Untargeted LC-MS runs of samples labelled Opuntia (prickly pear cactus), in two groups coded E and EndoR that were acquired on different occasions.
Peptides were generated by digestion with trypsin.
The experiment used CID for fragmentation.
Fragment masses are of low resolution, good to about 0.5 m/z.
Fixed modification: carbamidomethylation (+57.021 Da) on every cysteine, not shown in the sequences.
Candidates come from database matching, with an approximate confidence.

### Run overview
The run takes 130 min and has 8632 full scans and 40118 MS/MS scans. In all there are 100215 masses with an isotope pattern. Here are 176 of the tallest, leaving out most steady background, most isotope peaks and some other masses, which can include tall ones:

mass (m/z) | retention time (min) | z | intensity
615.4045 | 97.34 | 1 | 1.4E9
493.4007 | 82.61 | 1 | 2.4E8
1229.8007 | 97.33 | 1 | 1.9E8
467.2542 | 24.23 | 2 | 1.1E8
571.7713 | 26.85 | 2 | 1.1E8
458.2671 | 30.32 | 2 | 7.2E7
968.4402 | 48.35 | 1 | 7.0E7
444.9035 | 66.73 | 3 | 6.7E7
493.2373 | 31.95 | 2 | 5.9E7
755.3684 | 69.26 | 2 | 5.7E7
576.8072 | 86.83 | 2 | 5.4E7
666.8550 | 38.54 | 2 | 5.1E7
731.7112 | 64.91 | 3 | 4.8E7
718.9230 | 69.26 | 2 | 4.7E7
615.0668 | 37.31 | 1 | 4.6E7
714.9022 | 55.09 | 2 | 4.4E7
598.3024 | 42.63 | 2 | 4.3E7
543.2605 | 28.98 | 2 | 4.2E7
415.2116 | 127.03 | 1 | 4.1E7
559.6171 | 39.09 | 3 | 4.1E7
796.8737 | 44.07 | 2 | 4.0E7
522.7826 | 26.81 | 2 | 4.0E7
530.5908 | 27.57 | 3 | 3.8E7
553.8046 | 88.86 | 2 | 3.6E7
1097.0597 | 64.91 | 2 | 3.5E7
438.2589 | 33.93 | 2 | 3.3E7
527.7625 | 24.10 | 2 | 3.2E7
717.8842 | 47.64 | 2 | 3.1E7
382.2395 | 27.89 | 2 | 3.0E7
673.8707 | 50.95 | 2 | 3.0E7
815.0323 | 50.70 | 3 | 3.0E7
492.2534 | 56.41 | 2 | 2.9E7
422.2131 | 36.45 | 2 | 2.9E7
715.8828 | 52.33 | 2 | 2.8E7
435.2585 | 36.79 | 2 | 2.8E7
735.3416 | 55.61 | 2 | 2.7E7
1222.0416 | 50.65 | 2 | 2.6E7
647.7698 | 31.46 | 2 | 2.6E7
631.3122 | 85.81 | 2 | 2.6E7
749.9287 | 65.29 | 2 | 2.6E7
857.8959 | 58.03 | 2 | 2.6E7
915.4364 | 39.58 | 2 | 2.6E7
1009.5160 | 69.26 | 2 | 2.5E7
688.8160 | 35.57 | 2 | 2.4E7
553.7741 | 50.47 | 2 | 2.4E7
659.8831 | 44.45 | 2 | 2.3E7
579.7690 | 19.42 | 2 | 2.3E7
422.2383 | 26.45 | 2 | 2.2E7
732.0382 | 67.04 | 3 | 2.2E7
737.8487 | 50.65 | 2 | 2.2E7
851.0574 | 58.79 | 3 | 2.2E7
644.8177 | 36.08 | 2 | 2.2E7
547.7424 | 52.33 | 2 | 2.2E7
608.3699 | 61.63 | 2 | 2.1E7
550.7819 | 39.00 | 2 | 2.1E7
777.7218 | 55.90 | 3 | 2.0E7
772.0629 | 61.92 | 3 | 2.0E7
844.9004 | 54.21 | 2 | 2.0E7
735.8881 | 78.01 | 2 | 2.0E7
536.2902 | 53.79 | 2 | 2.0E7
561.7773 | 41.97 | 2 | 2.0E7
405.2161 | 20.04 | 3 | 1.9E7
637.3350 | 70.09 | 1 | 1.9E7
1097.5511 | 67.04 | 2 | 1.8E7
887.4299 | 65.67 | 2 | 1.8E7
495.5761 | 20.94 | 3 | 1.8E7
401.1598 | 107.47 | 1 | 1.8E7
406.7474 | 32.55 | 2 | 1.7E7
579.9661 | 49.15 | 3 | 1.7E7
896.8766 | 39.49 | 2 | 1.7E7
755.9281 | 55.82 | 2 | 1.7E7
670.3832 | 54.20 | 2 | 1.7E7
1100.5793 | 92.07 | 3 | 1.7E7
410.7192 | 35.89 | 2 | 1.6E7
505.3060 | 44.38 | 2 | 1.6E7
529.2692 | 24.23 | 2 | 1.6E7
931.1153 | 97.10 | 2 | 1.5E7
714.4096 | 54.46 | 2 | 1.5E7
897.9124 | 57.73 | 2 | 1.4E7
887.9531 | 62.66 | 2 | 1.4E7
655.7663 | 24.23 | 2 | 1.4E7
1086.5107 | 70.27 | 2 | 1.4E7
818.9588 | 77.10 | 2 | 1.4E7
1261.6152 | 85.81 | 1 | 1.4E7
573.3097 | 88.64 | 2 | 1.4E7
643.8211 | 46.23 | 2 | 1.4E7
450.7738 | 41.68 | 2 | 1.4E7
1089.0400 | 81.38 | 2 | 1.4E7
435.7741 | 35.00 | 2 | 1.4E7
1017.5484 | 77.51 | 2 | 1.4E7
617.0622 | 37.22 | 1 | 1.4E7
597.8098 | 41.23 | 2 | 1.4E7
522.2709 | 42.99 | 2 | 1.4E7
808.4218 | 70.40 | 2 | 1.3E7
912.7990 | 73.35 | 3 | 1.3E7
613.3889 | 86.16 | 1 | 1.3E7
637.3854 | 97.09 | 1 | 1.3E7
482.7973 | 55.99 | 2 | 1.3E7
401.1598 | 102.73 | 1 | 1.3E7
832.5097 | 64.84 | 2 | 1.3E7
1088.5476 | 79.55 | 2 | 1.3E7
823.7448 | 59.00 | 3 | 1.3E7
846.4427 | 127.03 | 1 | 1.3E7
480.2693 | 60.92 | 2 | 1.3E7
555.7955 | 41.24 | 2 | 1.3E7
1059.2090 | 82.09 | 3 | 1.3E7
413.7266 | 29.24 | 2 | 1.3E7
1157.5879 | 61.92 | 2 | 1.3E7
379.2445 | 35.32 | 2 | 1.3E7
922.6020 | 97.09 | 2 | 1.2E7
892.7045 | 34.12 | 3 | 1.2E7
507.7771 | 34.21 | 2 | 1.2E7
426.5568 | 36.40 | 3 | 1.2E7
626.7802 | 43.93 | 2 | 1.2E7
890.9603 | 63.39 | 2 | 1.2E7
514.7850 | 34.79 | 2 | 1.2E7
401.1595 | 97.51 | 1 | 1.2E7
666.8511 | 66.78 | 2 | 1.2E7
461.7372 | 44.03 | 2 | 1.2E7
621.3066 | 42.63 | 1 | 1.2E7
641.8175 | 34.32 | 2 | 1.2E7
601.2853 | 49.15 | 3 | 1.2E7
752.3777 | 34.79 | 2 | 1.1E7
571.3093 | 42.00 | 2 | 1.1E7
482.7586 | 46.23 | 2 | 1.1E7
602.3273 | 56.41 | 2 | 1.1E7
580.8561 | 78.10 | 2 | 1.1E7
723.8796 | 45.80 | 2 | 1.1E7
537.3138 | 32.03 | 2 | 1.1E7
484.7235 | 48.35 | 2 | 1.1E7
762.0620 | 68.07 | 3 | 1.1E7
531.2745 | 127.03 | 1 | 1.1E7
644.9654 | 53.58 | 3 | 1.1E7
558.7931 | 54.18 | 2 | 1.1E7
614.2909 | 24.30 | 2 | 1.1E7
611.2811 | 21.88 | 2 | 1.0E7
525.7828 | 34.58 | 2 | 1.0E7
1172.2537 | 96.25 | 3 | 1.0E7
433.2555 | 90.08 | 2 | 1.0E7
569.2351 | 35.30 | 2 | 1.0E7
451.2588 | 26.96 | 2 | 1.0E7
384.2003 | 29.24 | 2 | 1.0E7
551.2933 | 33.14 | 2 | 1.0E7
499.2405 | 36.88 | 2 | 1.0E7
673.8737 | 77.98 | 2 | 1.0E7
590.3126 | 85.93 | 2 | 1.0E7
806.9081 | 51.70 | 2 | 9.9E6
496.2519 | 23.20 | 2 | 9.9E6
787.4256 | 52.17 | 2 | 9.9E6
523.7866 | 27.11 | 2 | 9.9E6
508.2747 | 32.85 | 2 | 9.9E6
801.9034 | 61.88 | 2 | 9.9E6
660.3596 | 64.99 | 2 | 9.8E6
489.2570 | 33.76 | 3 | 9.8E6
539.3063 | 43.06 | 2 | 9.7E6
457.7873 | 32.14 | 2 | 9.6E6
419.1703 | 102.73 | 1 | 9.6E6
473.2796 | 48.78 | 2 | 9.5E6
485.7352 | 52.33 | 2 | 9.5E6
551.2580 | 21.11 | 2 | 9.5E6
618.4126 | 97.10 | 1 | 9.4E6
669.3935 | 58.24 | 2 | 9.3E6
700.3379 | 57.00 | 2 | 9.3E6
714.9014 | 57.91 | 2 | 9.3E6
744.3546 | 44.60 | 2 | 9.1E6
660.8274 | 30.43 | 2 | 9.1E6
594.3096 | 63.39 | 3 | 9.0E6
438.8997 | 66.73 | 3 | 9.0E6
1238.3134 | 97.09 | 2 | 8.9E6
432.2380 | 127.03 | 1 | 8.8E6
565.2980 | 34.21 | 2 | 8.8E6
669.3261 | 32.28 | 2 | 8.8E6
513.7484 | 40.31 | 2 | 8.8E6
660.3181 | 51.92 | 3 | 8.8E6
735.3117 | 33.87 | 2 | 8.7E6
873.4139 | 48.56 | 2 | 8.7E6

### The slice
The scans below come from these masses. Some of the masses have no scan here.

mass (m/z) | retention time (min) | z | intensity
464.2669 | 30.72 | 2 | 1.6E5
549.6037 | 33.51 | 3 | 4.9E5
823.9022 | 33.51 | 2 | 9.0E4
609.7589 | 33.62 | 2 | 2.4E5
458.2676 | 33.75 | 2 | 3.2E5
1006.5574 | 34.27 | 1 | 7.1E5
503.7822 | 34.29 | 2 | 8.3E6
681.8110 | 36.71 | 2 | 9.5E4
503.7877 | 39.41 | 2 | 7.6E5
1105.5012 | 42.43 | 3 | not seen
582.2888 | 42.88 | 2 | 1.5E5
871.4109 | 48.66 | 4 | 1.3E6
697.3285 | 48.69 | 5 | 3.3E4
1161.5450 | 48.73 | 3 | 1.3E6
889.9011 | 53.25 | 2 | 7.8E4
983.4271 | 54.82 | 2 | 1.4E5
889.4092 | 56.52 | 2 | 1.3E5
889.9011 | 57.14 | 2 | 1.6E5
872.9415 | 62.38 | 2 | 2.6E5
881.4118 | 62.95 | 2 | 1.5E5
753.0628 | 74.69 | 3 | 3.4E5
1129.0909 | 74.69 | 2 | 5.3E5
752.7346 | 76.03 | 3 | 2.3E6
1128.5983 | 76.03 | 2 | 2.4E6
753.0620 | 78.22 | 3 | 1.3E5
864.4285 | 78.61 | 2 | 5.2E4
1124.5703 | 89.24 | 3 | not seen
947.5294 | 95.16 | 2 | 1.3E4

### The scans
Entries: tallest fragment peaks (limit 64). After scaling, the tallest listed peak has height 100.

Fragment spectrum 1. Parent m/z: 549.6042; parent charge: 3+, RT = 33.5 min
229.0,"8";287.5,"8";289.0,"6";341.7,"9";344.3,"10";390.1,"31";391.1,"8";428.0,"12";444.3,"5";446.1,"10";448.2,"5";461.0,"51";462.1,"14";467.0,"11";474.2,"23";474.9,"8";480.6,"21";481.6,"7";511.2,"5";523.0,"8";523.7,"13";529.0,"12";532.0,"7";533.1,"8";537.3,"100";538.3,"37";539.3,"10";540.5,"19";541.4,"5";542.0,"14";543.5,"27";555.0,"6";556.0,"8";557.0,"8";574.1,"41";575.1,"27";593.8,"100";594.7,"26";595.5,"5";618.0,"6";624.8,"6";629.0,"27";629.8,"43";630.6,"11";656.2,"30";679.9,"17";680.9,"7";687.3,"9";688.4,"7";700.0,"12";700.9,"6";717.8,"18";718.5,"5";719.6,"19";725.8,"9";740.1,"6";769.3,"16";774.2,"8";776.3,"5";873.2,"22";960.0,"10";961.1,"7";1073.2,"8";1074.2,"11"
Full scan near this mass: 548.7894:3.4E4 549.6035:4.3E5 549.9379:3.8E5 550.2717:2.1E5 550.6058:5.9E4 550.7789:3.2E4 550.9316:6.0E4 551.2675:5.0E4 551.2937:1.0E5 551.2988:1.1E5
Peaks accounted for: 289.0: y2 +NR, 390.1: y3 +T, 461.0: y4 +A, 574.1: y5 +I, 287.5: y5^2+, 687.3: y6 +I, 344.3: y6^2+, 474.2: y8^2+ +PY, 700.0: b6, 960.0: b8 +PY, 480.6: b8^2+, 1073.2: b9 +I, 537.3: b9^2+, 593.8: b10^2+ +I, 629.8: b11^2+ +A, 679.9: b12^2+ +T, 543.5: precursor-H2O^3+, 391.1: y3 M+1, 462.1: y4 M+1, 700.9: b6 M+1, 961.1: b8 M+1
Matches:
1. THACTEPYIIATNR (very strong)

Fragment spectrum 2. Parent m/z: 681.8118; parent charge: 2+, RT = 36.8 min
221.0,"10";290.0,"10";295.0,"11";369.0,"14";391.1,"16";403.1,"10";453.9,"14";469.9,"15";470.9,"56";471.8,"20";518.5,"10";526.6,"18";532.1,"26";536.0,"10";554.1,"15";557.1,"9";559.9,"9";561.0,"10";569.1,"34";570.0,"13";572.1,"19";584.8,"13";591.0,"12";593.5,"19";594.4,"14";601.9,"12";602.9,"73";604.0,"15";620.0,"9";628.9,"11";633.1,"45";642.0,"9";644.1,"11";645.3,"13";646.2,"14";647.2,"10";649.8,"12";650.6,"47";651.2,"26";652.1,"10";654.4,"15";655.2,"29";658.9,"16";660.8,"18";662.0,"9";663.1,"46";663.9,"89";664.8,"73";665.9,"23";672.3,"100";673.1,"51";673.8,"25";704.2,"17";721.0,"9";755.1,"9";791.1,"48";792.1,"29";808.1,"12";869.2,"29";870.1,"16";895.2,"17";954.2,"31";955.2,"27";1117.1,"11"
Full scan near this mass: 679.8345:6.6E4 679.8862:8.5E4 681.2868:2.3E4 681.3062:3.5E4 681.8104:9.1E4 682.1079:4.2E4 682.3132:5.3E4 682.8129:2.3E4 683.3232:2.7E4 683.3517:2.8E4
Peaks accounted for: 290.0: y2 +DR, 403.1: y3 +L, 532.1: y4 +E, 704.2: y6 +TA, 791.1: y7 +S, 954.2: y8 +Y, 572.1: b5, 658.9: b6 +S, 391.1: b4-H2O, 554.1: b5-H2O, 602.9: y5 or y10^2+, 672.3: precursor-H2O^2+, 792.1: y7 M+1
Matches:
1. SASYYSTAELDR (very strong)

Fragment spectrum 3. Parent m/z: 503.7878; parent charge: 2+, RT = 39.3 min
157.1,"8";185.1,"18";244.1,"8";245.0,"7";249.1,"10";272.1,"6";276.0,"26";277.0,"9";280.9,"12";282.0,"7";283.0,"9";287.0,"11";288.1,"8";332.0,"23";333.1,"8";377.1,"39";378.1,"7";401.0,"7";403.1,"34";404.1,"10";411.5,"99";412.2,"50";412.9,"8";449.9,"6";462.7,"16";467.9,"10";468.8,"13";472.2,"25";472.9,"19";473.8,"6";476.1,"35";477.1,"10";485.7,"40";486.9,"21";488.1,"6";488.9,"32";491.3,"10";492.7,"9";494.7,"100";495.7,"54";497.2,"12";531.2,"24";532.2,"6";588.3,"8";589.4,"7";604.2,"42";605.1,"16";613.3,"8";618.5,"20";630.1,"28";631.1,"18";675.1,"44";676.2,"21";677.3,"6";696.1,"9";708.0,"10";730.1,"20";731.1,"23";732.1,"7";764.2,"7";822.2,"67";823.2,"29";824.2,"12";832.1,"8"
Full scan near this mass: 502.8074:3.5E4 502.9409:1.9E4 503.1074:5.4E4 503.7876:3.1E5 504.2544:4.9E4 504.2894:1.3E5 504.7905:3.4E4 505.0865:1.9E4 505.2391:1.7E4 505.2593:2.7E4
Peaks accounted for: 276.0: y2 +TR, 377.1: y3 +T, 476.1: y4 +V, 604.2: y5 +Q, 675.1: y6 +A, 822.2: y7 +F, 411.5: y7^2+, 185.1: b2 +AL, 332.0: b3 +F, 403.1: b4 +A, 531.2: b5 +Q, 630.1: b6 +V, 731.1: b7 +T, 832.1: b8 +T, 613.3: b6-NH3, 157.1: a2 or y1-H2O, 494.7: precursor-H2O^2+, 378.1: y3 M+1, 404.1: b4 M+1, 477.1: y4 M+1, 532.2: b5 M+1, 605.1: y5 M+1, 676.2: y6 M+1, 732.1: b7 M+1, 823.2: y7 M+1
Matches:
1. ALFAQVTTR (very strong)

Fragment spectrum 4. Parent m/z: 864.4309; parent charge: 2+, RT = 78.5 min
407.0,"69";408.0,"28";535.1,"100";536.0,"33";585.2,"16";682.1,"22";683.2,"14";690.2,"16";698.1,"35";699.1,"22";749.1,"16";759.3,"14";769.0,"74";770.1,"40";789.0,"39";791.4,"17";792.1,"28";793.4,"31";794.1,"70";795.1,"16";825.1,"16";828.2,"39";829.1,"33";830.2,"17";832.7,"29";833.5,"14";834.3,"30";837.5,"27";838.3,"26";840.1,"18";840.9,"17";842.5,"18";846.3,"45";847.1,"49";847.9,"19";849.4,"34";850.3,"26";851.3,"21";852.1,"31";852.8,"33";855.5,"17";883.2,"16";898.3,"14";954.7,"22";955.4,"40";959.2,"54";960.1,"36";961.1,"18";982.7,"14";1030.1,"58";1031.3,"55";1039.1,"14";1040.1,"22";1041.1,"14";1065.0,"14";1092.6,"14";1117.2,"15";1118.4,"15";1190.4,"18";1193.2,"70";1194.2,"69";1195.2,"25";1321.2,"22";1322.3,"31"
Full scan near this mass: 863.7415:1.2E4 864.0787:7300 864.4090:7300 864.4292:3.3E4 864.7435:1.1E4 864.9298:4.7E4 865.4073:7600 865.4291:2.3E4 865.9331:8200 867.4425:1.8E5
Peaks accounted for: 407.0: y4, 535.1: y5 +K, 698.1: y6 +Y, 769.0: y7 +A, 759.3: y13^2+, 846.3: b7, 959.2: b8 +I, 1030.1: b9 +A, 1193.2: b10 +Y, 682.1: b6-NH3, 828.2: b7-H2O, 855.5: precursor-H2O^2+, 536.0: y5 M+1, 770.1: y7 M+1, 960.1: b8 M+1
Matches:
1. (pyro)-QVQCISFIAYKPAGY (strong)

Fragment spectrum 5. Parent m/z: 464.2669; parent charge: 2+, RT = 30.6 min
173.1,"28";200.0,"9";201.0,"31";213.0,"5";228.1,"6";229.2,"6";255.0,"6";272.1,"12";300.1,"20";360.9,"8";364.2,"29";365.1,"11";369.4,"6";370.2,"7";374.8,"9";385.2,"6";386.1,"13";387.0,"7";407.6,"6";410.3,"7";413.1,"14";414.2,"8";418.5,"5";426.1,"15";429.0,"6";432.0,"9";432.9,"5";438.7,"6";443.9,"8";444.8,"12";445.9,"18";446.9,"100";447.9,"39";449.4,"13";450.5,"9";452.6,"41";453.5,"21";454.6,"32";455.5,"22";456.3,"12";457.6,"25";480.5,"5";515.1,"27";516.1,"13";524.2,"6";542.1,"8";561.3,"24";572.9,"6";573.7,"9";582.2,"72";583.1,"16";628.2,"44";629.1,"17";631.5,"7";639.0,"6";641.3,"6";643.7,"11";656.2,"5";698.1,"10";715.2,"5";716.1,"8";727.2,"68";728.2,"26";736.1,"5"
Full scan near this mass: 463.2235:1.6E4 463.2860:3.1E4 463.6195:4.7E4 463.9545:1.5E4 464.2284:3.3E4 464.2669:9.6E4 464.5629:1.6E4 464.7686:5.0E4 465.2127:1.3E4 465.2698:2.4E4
Peaks accounted for: 386.1: y3 +NPR, 515.1: y4 +E, 628.2: y5 +L, 727.2: y6 +V, 364.2: y6^2+, 201.0: b2 +SI, 300.1: b3 +V, 413.1: b4 +L, 542.1: b5 +E, 656.2: b6 +N, 255.0: y2-NH3, 524.2: b5-H2O, 173.1: a2, 272.1: a3 or y2, 629.1: y5 M+1, 728.2: y6 M+1
Matches:
1. SIVLENPR (very strong)

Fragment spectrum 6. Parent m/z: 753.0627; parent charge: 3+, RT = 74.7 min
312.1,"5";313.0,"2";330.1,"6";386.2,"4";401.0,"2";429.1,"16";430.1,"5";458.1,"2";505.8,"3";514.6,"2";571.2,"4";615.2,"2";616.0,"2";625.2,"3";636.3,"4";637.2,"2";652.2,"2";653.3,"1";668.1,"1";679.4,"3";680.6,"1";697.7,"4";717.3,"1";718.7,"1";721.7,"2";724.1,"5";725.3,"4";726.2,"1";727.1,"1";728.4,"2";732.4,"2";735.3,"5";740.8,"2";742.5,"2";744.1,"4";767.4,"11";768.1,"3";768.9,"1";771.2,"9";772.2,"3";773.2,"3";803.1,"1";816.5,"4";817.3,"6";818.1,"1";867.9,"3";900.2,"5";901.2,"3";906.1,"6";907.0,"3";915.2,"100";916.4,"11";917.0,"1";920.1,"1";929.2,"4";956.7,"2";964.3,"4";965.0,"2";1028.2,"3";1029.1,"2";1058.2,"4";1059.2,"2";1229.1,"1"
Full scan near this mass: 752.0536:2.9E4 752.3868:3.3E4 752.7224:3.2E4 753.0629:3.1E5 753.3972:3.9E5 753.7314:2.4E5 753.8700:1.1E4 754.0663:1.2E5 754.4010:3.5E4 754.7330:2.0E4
Peaks accounted for: 771.2: y7, 386.2: y7^2+, 1028.2: y9 +QE, 571.2: y10^2+ +L, 767.4: y13^2+ +NN(deam)Y, 915.2: y16^2+ +PVV, 964.3: y17^2+ +V, 330.1: b3 +DTI, 429.1: b4 +V, 625.2: b6 +PV, 724.1: b7 +V, 679.4: b12^2+, 956.7: b17^2+, 430.1: b4 M+1, 772.2: y7 M+1, 1029.1: y9 M+1
Matches:
1. DTIVPVVNN(deam)YLQEPTDLVAR (weak)
2. DTIVPVVN(deam)NYLQEPTDLVAR (very weak)
These differ only in where the modification sits.

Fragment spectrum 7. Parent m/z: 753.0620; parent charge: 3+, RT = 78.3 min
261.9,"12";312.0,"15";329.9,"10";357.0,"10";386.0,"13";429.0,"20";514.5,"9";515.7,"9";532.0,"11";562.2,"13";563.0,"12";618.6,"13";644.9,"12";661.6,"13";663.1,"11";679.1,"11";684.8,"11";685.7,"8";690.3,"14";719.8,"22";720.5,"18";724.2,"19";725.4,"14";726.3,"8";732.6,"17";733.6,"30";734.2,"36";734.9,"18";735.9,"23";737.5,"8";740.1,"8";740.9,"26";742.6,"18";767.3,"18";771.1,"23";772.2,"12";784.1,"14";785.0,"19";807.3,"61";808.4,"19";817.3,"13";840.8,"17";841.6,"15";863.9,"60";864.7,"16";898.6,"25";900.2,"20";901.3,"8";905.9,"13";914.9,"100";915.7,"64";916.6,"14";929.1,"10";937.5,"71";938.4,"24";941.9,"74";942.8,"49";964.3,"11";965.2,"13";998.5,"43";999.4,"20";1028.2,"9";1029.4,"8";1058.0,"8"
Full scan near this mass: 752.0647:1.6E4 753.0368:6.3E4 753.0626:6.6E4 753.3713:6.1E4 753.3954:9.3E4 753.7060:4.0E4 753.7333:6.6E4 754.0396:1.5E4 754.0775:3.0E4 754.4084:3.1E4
Peaks accounted for: no ion series assigned
Matches: no confident match

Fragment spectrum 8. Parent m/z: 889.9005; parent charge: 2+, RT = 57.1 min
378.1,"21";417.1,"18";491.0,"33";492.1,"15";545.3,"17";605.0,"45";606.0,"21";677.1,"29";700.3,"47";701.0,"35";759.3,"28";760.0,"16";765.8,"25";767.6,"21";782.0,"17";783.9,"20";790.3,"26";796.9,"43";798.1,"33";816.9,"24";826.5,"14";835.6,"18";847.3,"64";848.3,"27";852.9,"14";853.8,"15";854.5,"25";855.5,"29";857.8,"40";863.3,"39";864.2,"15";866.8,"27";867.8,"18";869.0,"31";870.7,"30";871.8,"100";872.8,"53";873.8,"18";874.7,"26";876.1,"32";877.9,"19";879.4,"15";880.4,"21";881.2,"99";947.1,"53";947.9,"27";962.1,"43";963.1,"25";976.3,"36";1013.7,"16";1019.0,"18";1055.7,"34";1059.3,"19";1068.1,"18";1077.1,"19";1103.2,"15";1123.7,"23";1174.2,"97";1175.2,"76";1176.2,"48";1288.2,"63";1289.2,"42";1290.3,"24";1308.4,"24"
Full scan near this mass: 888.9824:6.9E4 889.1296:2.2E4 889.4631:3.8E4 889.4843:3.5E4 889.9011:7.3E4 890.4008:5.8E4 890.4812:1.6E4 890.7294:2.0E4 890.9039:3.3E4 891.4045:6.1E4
Peaks accounted for: 417.1: y3 +ELR, 677.1: y5 +ME, 790.3: y6 +I, 847.3: y7 +G, 962.1: y8 +N(deam), 1077.1: y9 +D, 1174.2: y10 +P, 1288.2: y11 +N, 701.0: y12^2+ +I, 765.8: y13^2+ +E, 378.1: b3 +TM(ox)E, 491.0: b4 +I, 605.0: b5 +N, 816.9: b7 +PD, 1059.3: y9-H2O, 606.0: b5 M+1, 848.3: y7 M+1, 963.1: y8 M+1, 1175.2: y10 M+1, 1289.2: y11 M+1
Matches:
1. TM(ox)EINPDN(deam)GIMEELR (very strong)

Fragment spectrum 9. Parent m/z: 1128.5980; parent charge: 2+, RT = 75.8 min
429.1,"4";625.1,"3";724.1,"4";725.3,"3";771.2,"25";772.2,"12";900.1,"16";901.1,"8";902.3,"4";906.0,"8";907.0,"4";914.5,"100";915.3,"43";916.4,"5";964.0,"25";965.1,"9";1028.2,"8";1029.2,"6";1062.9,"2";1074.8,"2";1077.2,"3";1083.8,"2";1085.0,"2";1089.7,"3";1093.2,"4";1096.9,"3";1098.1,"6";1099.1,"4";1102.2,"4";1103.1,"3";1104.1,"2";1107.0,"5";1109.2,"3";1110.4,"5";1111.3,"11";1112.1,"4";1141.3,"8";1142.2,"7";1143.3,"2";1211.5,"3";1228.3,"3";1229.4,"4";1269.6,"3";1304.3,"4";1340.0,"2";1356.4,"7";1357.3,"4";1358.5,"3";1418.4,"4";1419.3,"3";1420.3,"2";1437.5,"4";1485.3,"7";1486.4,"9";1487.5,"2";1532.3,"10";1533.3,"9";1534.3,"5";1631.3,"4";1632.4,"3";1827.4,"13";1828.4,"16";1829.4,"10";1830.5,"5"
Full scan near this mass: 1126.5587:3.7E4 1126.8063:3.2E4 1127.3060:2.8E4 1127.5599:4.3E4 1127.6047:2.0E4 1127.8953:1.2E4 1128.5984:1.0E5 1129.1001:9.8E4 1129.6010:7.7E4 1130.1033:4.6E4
Peaks accounted for: 771.2: y7, 900.1: y8 +E, 1028.2: y9 +Q, 1141.3: y10 +L, 1304.3: y11 +Y, 1418.4: y12 +N, 1532.3: y13 +N, 914.5: y16^2+ +PVV, 964.0: y17^2+ +V, 429.1: b4, 625.1: b6 +PV, 724.1: b7 +V, 1228.3: b11, 1356.4: b12 +Q, 1485.3: b13 +E, 1211.5: b11-NH3, 772.2: y7 M+1, 901.1: y8 M+1, 1142.2: y10 M+1, 1357.3: b12 M+1, 1419.3: y12 M+1, 1533.3: y13 M+1
Matches:
1. DTIVPVVNNYLQEPTDLVAR (very strong)

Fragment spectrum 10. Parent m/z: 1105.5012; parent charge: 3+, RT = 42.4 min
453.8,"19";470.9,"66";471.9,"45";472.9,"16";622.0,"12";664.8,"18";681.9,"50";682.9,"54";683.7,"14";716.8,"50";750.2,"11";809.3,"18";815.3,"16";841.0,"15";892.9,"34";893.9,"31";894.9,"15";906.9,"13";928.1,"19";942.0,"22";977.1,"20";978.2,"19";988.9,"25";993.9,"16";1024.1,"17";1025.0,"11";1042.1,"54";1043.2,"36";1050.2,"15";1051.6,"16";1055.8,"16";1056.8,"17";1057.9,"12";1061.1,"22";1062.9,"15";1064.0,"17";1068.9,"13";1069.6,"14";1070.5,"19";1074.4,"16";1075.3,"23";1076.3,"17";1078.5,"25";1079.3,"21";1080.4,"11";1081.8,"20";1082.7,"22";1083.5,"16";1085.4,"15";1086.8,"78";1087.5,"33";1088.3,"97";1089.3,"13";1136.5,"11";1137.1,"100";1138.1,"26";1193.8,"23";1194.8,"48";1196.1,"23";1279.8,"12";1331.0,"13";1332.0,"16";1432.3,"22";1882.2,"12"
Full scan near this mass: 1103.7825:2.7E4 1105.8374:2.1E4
Peaks accounted for: 1432.3: y13, 716.8: y13^2+, 809.3: y15^2+ +NA, 988.9: y18^2+ +DDE, 1088.3: y20^2+ +QA, 1137.1: y21^2+ +P, 1193.8: y22^2+ +N, 470.9: b5, 928.1: b9, 1042.1: b10 +N, 942.0: b18^2+, 977.1: y9-NH3, 453.8: b5-NH3 or y8^2+, 1024.1: y19^2+ or b10-H2O, 1043.2: b10 M+1
Matches:
1. QAEAAESQLNPQADDENAPQVNSSVETETNK (strong)

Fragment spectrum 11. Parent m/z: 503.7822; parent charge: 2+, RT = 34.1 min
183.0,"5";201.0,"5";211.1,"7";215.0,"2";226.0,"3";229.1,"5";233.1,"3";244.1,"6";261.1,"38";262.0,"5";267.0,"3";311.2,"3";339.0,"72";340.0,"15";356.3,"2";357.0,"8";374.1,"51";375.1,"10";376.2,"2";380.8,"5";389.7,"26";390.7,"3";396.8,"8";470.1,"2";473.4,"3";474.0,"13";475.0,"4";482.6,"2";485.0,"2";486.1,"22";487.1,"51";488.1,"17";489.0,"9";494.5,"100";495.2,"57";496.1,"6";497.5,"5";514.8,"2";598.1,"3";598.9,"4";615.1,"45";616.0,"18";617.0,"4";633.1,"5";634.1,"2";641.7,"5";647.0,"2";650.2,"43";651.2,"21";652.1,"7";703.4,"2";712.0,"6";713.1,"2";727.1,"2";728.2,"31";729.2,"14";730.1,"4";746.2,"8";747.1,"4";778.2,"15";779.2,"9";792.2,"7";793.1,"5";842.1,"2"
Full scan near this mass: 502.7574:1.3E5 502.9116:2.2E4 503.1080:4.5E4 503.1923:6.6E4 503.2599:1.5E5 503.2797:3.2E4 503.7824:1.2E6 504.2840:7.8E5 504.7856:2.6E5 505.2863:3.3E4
Peaks accounted for: 261.1: y2 +NK, 374.1: y3 +I, 487.1: y4 +L, 650.2: y5 +Y, 778.2: y6 +Q, 389.7: y6^2+, 229.1: b2 +EV, 633.1: b5 +QYL, 746.2: b6 +I, 470.1: y4-NH3, 339.0: b3-H2O, 615.1: b5-H2O, 728.2: b6-H2O, 201.0: a2, 494.5: precursor-H2O^2+, 375.1: y3 M+1, 488.1: y4 M+1, 616.0: b5-H2O M+1, 634.1: b5 M+1, 651.2: y5 M+1, 747.1: b6 M+1, 779.2: y6 M+1
Matches:
1. EVQYLINK (strong)

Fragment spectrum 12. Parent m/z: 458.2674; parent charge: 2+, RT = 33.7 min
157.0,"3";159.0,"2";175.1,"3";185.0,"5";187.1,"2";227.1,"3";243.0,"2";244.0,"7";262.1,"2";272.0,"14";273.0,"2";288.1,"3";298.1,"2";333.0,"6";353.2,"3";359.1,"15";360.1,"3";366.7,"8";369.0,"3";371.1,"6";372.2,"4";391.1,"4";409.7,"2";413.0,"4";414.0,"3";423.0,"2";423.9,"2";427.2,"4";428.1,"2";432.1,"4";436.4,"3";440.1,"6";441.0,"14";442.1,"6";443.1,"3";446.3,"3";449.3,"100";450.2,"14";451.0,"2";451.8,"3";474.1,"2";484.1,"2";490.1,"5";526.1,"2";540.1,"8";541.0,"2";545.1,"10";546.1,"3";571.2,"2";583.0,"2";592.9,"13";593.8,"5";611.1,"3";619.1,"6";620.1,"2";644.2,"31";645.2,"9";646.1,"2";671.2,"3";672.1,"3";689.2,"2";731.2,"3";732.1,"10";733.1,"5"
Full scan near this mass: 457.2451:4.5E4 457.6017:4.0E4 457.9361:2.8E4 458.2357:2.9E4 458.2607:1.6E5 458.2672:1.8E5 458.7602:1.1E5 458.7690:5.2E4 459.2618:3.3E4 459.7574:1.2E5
Peaks accounted for: 175.1: y1 +R, 288.1: y2 +L, 359.1: y3 +A, 545.1: y5 +AD, 644.2: y6 +V, 272.0: b3 +TAV, 371.1: b4 +V, 244.0: a3, 449.3: precursor-H2O^2+, 360.1: y3 M+1, 546.1: y5 M+1, 645.2: y6 M+1
Matches:
1. TAVVADALR (moderate)
2. SAIVGEAIR (very weak)
3. ALSVSVPSR (very weak)
Different peptides fit this precursor.

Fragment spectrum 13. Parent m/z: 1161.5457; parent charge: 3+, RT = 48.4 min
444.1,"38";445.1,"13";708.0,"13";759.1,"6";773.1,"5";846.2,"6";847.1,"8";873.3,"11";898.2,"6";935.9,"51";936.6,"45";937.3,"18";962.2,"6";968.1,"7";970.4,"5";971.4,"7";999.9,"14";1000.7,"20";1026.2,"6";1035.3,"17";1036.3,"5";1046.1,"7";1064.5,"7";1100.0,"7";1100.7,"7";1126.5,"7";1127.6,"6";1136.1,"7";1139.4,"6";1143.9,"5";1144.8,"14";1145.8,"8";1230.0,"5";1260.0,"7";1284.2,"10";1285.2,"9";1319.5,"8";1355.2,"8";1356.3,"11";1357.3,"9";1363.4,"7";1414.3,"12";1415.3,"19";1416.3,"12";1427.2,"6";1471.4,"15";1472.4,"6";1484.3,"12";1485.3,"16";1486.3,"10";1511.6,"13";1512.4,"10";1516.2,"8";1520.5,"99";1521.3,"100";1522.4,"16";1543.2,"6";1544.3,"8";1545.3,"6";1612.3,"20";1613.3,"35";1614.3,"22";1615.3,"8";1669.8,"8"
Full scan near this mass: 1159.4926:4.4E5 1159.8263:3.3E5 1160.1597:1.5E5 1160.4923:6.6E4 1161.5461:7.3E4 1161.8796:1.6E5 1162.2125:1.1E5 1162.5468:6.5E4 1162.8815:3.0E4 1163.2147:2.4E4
Peaks accounted for: 444.1: y4, 759.1: y7 +SEV, 846.2: y8 +S, 1046.1: y10 +EA, 1414.3: y14, 935.9: y18^2+, 999.9: y19^2+ +Q, 1064.5: y20^2+ +E, 1100.0: y21^2+ +A, 898.2: b9, 1026.2: b10 +K, 1484.3: b14, 970.4: b18^2+, 1035.3: b19^2+ +E, 1520.5: b29^2+, 1284.2: b12 or y24-H2O^2+, 1511.6: b29-NH3^2+ or b29-H2O^2+, 445.1: y4 M+1
Matches:
1. AVVEEAVEAKEEAEQPTEEPAAEEASSEVPAEK (strong)

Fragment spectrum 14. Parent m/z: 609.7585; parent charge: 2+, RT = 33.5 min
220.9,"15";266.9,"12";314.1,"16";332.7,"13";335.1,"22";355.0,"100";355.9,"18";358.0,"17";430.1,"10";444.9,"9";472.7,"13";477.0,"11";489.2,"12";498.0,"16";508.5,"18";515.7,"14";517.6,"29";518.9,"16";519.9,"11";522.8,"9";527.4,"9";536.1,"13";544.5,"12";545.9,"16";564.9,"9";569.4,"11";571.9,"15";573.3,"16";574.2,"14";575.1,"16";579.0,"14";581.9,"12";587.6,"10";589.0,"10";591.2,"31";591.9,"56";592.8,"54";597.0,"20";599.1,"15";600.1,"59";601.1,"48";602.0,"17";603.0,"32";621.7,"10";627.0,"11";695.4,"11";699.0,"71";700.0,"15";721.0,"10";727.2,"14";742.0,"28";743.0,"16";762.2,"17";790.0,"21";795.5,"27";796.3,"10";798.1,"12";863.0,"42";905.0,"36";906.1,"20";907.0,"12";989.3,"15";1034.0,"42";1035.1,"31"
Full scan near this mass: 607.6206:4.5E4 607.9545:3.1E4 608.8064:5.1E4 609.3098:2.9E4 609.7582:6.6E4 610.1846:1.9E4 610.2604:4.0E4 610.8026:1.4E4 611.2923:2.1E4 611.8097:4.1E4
Peaks accounted for: 498.0: y3 +YCR, 627.0: y4 +E, 742.0: y5 +D, 905.0: y6 +Y, 1034.0: y7 +E, 517.6: y7^2+, 477.0: b4, 591.9: b5 +D, 721.0: b6 +E, 314.1: b3 or y4^2+, 743.0: y5 M+1, 906.1: y6 M+1, 1035.1: y7 M+1
Matches:
1. AIEYDEYCR (very strong)

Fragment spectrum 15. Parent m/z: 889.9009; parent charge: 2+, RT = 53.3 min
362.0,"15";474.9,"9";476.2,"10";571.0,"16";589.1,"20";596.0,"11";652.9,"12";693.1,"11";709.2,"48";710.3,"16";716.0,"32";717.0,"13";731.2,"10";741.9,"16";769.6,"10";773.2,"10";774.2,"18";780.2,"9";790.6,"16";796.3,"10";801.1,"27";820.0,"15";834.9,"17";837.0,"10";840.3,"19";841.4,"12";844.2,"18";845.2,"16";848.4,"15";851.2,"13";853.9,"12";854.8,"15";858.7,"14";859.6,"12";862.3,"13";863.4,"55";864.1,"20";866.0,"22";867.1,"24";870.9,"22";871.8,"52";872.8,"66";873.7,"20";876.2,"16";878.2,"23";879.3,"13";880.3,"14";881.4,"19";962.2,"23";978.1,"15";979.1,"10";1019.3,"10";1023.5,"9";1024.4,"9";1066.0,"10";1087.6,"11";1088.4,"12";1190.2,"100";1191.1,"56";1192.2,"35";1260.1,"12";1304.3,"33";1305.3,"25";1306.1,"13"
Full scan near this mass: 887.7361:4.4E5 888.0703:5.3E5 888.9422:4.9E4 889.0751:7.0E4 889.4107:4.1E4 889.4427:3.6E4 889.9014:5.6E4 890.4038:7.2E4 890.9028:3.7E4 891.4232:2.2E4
Peaks accounted for: 693.1: y5, 863.4: y7 +GI, 1190.2: y10 +PDN(deam), 1304.3: y11 +N, 652.9: y11^2+, 709.2: y12^2+ +I, 362.0: b3 +TME, 474.9: b4 +I, 589.1: b5 +N, 801.1: b7 +PD, 571.0: b5-H2O, 1191.1: y10 M+1, 1305.3: y11 M+1
Matches:
1. TMEINPDN(deam)GIM(ox)EELR (very strong)

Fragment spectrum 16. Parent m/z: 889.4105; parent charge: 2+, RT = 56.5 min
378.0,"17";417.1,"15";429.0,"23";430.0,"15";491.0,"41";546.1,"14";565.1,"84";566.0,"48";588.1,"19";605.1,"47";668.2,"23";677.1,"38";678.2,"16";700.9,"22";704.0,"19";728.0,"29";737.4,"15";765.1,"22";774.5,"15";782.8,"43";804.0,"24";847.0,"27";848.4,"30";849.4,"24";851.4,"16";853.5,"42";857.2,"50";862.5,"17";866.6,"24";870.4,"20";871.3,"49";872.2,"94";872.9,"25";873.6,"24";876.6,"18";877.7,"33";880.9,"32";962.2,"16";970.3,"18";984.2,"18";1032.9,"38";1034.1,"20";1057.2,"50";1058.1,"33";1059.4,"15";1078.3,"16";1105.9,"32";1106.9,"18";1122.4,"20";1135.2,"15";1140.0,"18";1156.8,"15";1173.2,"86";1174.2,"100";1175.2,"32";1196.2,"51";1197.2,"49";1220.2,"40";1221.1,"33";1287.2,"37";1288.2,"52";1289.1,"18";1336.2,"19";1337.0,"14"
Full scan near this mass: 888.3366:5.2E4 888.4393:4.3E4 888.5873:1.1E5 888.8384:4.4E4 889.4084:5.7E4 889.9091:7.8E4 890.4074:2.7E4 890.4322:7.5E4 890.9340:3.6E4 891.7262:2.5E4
Against scan 8, the neutral mass is about 0.98 Da lighter. Shared peaks include that scan's b3, b4, b5, y3, y5 and y12^2+.
Peaks accounted for: 417.1: y3 +ELR, 546.1: y4 +E, 677.1: y5 +M, 1173.2: y10, 1287.2: y11 +N, 700.9: y12^2+ +I, 765.1: y13^2+ +E, 378.0: b3 +TM(ox)E, 491.0: b4 +I, 605.1: b5 +N, 588.1: b5-NH3, 678.2: y5 M+1
Matches:
1. TM(ox)EINPDNGIMEELR (very strong)

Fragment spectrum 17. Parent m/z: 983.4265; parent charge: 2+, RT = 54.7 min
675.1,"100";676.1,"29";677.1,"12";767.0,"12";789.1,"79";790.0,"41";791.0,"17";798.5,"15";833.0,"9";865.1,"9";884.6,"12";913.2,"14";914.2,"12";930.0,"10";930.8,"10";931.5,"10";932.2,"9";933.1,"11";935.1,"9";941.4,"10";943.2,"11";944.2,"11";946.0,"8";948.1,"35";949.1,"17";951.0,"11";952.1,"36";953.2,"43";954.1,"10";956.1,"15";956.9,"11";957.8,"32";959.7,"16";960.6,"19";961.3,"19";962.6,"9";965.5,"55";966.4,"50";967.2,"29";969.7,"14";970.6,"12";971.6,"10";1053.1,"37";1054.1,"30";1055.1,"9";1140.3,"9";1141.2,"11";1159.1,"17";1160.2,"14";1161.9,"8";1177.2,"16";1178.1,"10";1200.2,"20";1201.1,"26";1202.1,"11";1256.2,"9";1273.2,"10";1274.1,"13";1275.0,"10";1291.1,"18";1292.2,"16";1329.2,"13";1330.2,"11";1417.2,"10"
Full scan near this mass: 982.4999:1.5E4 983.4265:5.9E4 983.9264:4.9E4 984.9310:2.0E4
Peaks accounted for: 675.1: y6, 789.1: y7 +N, 952.1: y8 +Y, 1053.1: y9 +T, 1200.2: y10 +F, 1329.2: y11 +E, 913.2: b8, 1177.2: b10 +TY, 935.1: y8-NH3, 1273.2: b11-H2O, 676.1: y6 M+1, 790.0: y7 M+1, 1054.1: y9 M+1, 1178.1: b10 M+1, 1330.2: y11 M+1
Matches:
1. YGLDTSEFTYNPNDSSR (strong)

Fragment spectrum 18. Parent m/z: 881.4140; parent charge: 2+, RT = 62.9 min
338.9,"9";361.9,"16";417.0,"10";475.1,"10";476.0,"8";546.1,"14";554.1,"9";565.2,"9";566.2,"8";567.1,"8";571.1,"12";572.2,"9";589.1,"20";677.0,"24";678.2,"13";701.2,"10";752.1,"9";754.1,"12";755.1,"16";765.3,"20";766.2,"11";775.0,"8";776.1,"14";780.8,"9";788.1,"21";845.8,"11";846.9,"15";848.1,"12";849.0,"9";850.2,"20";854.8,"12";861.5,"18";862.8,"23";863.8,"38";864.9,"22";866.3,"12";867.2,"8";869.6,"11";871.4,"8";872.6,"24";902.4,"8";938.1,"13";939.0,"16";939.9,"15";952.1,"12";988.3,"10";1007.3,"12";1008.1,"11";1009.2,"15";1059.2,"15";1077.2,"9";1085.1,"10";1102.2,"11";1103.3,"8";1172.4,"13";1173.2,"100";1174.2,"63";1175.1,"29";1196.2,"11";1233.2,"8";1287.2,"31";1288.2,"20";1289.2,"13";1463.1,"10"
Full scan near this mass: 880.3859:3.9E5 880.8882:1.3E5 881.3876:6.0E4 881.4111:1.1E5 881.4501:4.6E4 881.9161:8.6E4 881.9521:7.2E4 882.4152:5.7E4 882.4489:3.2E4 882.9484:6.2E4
Compared with scan 16, the neutral mass is about 15.99 Da lighter. The peaks in common include that scan's y3, y4, y5, y10, y11 and y13^2+. Moved by the same mass: scan 16's b3 to 361.9, b4 to 475.1, b5 to 589.1.
Peaks accounted for: 417.0: y3 +ELR, 546.1: y4 +E, 677.0: y5 +M, 1173.2: y10, 1287.2: y11 +N, 765.3: y13^2+ +EI, 361.9: b3 +TME, 475.1: b4 +I, 589.1: b5 +N, 1085.1: b10, 571.1: b5-H2O, 678.2: y5 M+1, 1174.2: y10 M+1, 1288.2: y11 M+1
Matches:
1. TMEINPDNGIMEELR (strong)

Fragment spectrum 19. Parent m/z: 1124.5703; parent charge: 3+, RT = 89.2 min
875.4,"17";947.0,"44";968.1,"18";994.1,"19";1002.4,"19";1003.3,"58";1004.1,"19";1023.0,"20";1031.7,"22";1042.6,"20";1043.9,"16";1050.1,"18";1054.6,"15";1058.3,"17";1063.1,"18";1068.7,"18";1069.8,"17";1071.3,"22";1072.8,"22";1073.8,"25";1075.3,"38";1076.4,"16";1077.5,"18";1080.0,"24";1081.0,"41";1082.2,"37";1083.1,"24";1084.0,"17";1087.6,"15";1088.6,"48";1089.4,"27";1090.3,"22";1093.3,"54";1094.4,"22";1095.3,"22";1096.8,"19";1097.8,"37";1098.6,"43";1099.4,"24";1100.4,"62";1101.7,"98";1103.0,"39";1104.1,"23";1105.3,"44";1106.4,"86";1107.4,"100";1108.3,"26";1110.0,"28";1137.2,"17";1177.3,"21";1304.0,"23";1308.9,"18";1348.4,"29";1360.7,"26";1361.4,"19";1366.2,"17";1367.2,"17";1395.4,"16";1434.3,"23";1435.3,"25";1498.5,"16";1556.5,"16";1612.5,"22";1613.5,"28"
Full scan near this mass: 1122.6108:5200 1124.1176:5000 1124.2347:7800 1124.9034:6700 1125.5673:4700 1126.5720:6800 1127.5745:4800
Peaks accounted for: 1003.3: b20^2+, 1031.7: b21^2+ +G, 1360.7: b27^2+, 1434.3: b28^2+ +F, 1556.5: b30^2+ +ED, 875.4: b17^2+ or y7-H2O
Matches:
1. STNVEVIQHGACLGLGLAALGTADEEIFEDIK isolated at M+1 (moderate)

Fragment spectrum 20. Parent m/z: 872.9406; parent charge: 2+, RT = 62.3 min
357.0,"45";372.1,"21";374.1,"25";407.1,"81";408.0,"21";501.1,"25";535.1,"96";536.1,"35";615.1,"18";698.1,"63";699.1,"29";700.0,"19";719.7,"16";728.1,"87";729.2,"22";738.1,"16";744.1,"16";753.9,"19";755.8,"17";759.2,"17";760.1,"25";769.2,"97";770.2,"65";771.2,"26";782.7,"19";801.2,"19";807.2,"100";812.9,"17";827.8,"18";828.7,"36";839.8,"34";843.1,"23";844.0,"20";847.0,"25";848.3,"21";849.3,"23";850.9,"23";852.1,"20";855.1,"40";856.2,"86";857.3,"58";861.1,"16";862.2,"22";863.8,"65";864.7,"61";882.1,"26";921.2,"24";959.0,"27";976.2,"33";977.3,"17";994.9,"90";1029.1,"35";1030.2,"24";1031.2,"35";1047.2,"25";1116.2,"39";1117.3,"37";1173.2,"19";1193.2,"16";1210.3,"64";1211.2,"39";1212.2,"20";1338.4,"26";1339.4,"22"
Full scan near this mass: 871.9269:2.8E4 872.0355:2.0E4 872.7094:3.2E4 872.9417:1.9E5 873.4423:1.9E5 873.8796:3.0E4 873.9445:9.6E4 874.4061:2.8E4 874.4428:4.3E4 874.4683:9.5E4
Against scan 4, this peptide measures about 17.02 Da heavier. Recurring here: scan 4's y4, y5, y6, y7 and y13^2+. Moved by the same mass: that scan's b8 to 976.2, b9 to 1047.2, b10 to 1210.3.
Peaks accounted for: 407.1: y4, 535.1: y5 +K, 698.1: y6 +Y, 769.2: y7 +A, 882.1: y8 +I, 1029.1: y9 +F, 1116.2: y10 +S, 615.1: y11^2+ +I, 759.2: y13^2+ +QC, 976.2: b8, 1047.2: b9 +A, 1210.3: b10 +Y, 1338.4: b11 +K, 753.9: b13^2+ +PA, 863.8: precursor-H2O^2+, 408.0: y4 M+1, 536.1: y5 M+1, 977.3: b8 M+1, 1030.2: y9 M+1, 1211.2: b10 M+1, 1339.4: b11 M+1
Matches:
1. QVQCISFIAYKPAGY (very strong)

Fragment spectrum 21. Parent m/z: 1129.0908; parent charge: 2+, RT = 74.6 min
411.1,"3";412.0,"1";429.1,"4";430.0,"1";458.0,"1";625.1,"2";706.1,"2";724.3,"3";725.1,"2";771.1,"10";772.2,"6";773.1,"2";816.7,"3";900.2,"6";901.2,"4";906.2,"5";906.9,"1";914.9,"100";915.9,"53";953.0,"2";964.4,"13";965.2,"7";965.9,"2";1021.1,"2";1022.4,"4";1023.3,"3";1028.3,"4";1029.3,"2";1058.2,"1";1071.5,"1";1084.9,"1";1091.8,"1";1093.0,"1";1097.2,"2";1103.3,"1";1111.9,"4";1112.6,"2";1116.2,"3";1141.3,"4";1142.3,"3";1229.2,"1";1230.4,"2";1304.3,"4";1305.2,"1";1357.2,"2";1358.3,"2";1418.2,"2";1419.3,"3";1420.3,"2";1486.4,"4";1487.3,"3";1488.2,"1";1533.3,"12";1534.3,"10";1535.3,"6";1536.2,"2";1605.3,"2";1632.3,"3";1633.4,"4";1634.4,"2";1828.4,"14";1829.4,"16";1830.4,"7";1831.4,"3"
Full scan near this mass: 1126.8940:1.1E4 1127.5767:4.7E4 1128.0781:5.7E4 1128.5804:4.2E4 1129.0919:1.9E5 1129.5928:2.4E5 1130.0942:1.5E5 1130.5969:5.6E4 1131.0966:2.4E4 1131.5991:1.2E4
Against scan 9, this peptide measures about 0.99 Da heavier. The peaks in common include that scan's b7, y7, y8, y9, y10, y11, y16^2+ and y17^2+.
Peaks accounted for: 458.0: y4, 771.1: y7 +PTD, 900.2: y8 +E, 1028.3: y9 +Q, 1141.3: y10 +L, 1304.3: y11 +Y, 1419.3: y12 +N(deam), 1533.3: y13 +N, 816.7: y14^2+ +V, 914.9: y16^2+ +PV, 964.4: y17^2+ +V, 429.1: b4, 625.1: b6 +PV, 724.3: b7 +V, 1116.2: b10 +NN(deam)Y, 1486.4: b13 +LQE, 411.1: b4-H2O, 430.0: b4 M+1, 725.1: b7 M+1, 772.2: y7 M+1, 901.2: y8 M+1, 1029.3: y9 M+1, 1142.3: y10 M+1, 1305.2: y11 M+1, 1420.3: y12 M+1, 1487.3: b13 M+1, 1534.3: y13 M+1
Matches:
1. DTIVPVVNN(deam)YLQEPTDLVAR (weak)
2. DTIVPVVN(deam)NYLQEPTDLVAR (very weak)
These differ only in where the modification sits.

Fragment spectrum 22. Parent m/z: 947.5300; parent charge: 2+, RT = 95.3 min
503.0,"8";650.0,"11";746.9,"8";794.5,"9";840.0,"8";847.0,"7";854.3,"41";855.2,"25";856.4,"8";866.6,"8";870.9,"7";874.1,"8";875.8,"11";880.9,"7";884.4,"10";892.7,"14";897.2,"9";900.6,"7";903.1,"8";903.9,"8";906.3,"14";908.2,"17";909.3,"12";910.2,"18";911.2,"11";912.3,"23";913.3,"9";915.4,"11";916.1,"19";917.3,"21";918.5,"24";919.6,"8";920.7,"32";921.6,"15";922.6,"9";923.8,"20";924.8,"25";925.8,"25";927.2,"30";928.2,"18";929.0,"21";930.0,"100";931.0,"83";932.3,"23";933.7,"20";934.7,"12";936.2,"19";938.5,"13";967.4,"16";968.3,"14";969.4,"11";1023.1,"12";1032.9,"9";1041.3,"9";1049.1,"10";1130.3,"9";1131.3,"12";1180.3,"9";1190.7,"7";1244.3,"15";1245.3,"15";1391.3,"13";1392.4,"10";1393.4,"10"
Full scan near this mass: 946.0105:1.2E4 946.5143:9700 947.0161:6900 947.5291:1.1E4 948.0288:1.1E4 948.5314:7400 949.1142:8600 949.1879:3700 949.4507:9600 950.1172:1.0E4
Peaks accounted for: 854.3: y8, 967.4: y9 +L, 1130.3: y10 +Y, 874.1: y15^2+, 503.0: b4, 650.0: b5 +F, 927.2: b7 +NY, 910.2: b7-NH3, 938.5: precursor-H2O^2+, 855.2: y8 M+1, 911.2: b7-NH3 M+1, 928.2: b7 M+1
Matches:
1. FNQLFNYLPLAALIEK (strong)

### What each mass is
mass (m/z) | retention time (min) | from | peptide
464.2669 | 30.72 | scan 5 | SIVLENPR
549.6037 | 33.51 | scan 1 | THACTEPYIIATNR
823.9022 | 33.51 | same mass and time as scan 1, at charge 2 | THACTEPYIIATNR
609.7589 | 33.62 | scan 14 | AIEYDEYCR
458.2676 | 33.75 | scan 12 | TAVVADALR (uncertain)
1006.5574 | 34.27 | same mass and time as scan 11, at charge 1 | EVQYLINK
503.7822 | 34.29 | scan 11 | EVQYLINK
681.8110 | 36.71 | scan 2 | SASYYSTAELDR
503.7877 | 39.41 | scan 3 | ALFAQVTTR
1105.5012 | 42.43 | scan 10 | QAEAAESQLNPQADDENAPQVNSSVETETNK
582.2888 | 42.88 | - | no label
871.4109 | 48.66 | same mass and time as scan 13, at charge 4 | AVVEEAVEAKEEAEQPTEEPAAEEASSEVPAEK
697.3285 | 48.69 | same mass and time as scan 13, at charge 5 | AVVEEAVEAKEEAEQPTEEPAAEEASSEVPAEK
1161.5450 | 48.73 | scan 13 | AVVEEAVEAKEEAEQPTEEPAAEEASSEVPAEK
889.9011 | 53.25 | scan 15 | TMEINPDN(deam)GIM(ox)EELR
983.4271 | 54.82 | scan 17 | YGLDTSEFTYNPNDSSR
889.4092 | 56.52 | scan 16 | TM(ox)EINPDNGIMEELR
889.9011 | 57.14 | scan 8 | TM(ox)EINPDN(deam)GIMEELR
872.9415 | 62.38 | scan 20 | QVQCISFIAYKPAGY
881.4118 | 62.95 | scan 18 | TMEINPDNGIMEELR
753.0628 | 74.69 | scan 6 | DTIVPVVNN(deam)YLQEPTDLVAR (site uncertain)
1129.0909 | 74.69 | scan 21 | DTIVPVVNN(deam)YLQEPTDLVAR (site uncertain)
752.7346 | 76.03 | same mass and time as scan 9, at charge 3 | DTIVPVVNNYLQEPTDLVAR
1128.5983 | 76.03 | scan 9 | DTIVPVVNNYLQEPTDLVAR
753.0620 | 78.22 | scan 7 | no label
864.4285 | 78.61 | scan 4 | (pyro)-QVQCISFIAYKPAGY
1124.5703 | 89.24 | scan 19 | STNVEVIQHGACLGLGLAALGTADEEIFEDIK isolated at M+1 (uncertain)
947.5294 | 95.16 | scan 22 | FNQLFNYLPLAALIEK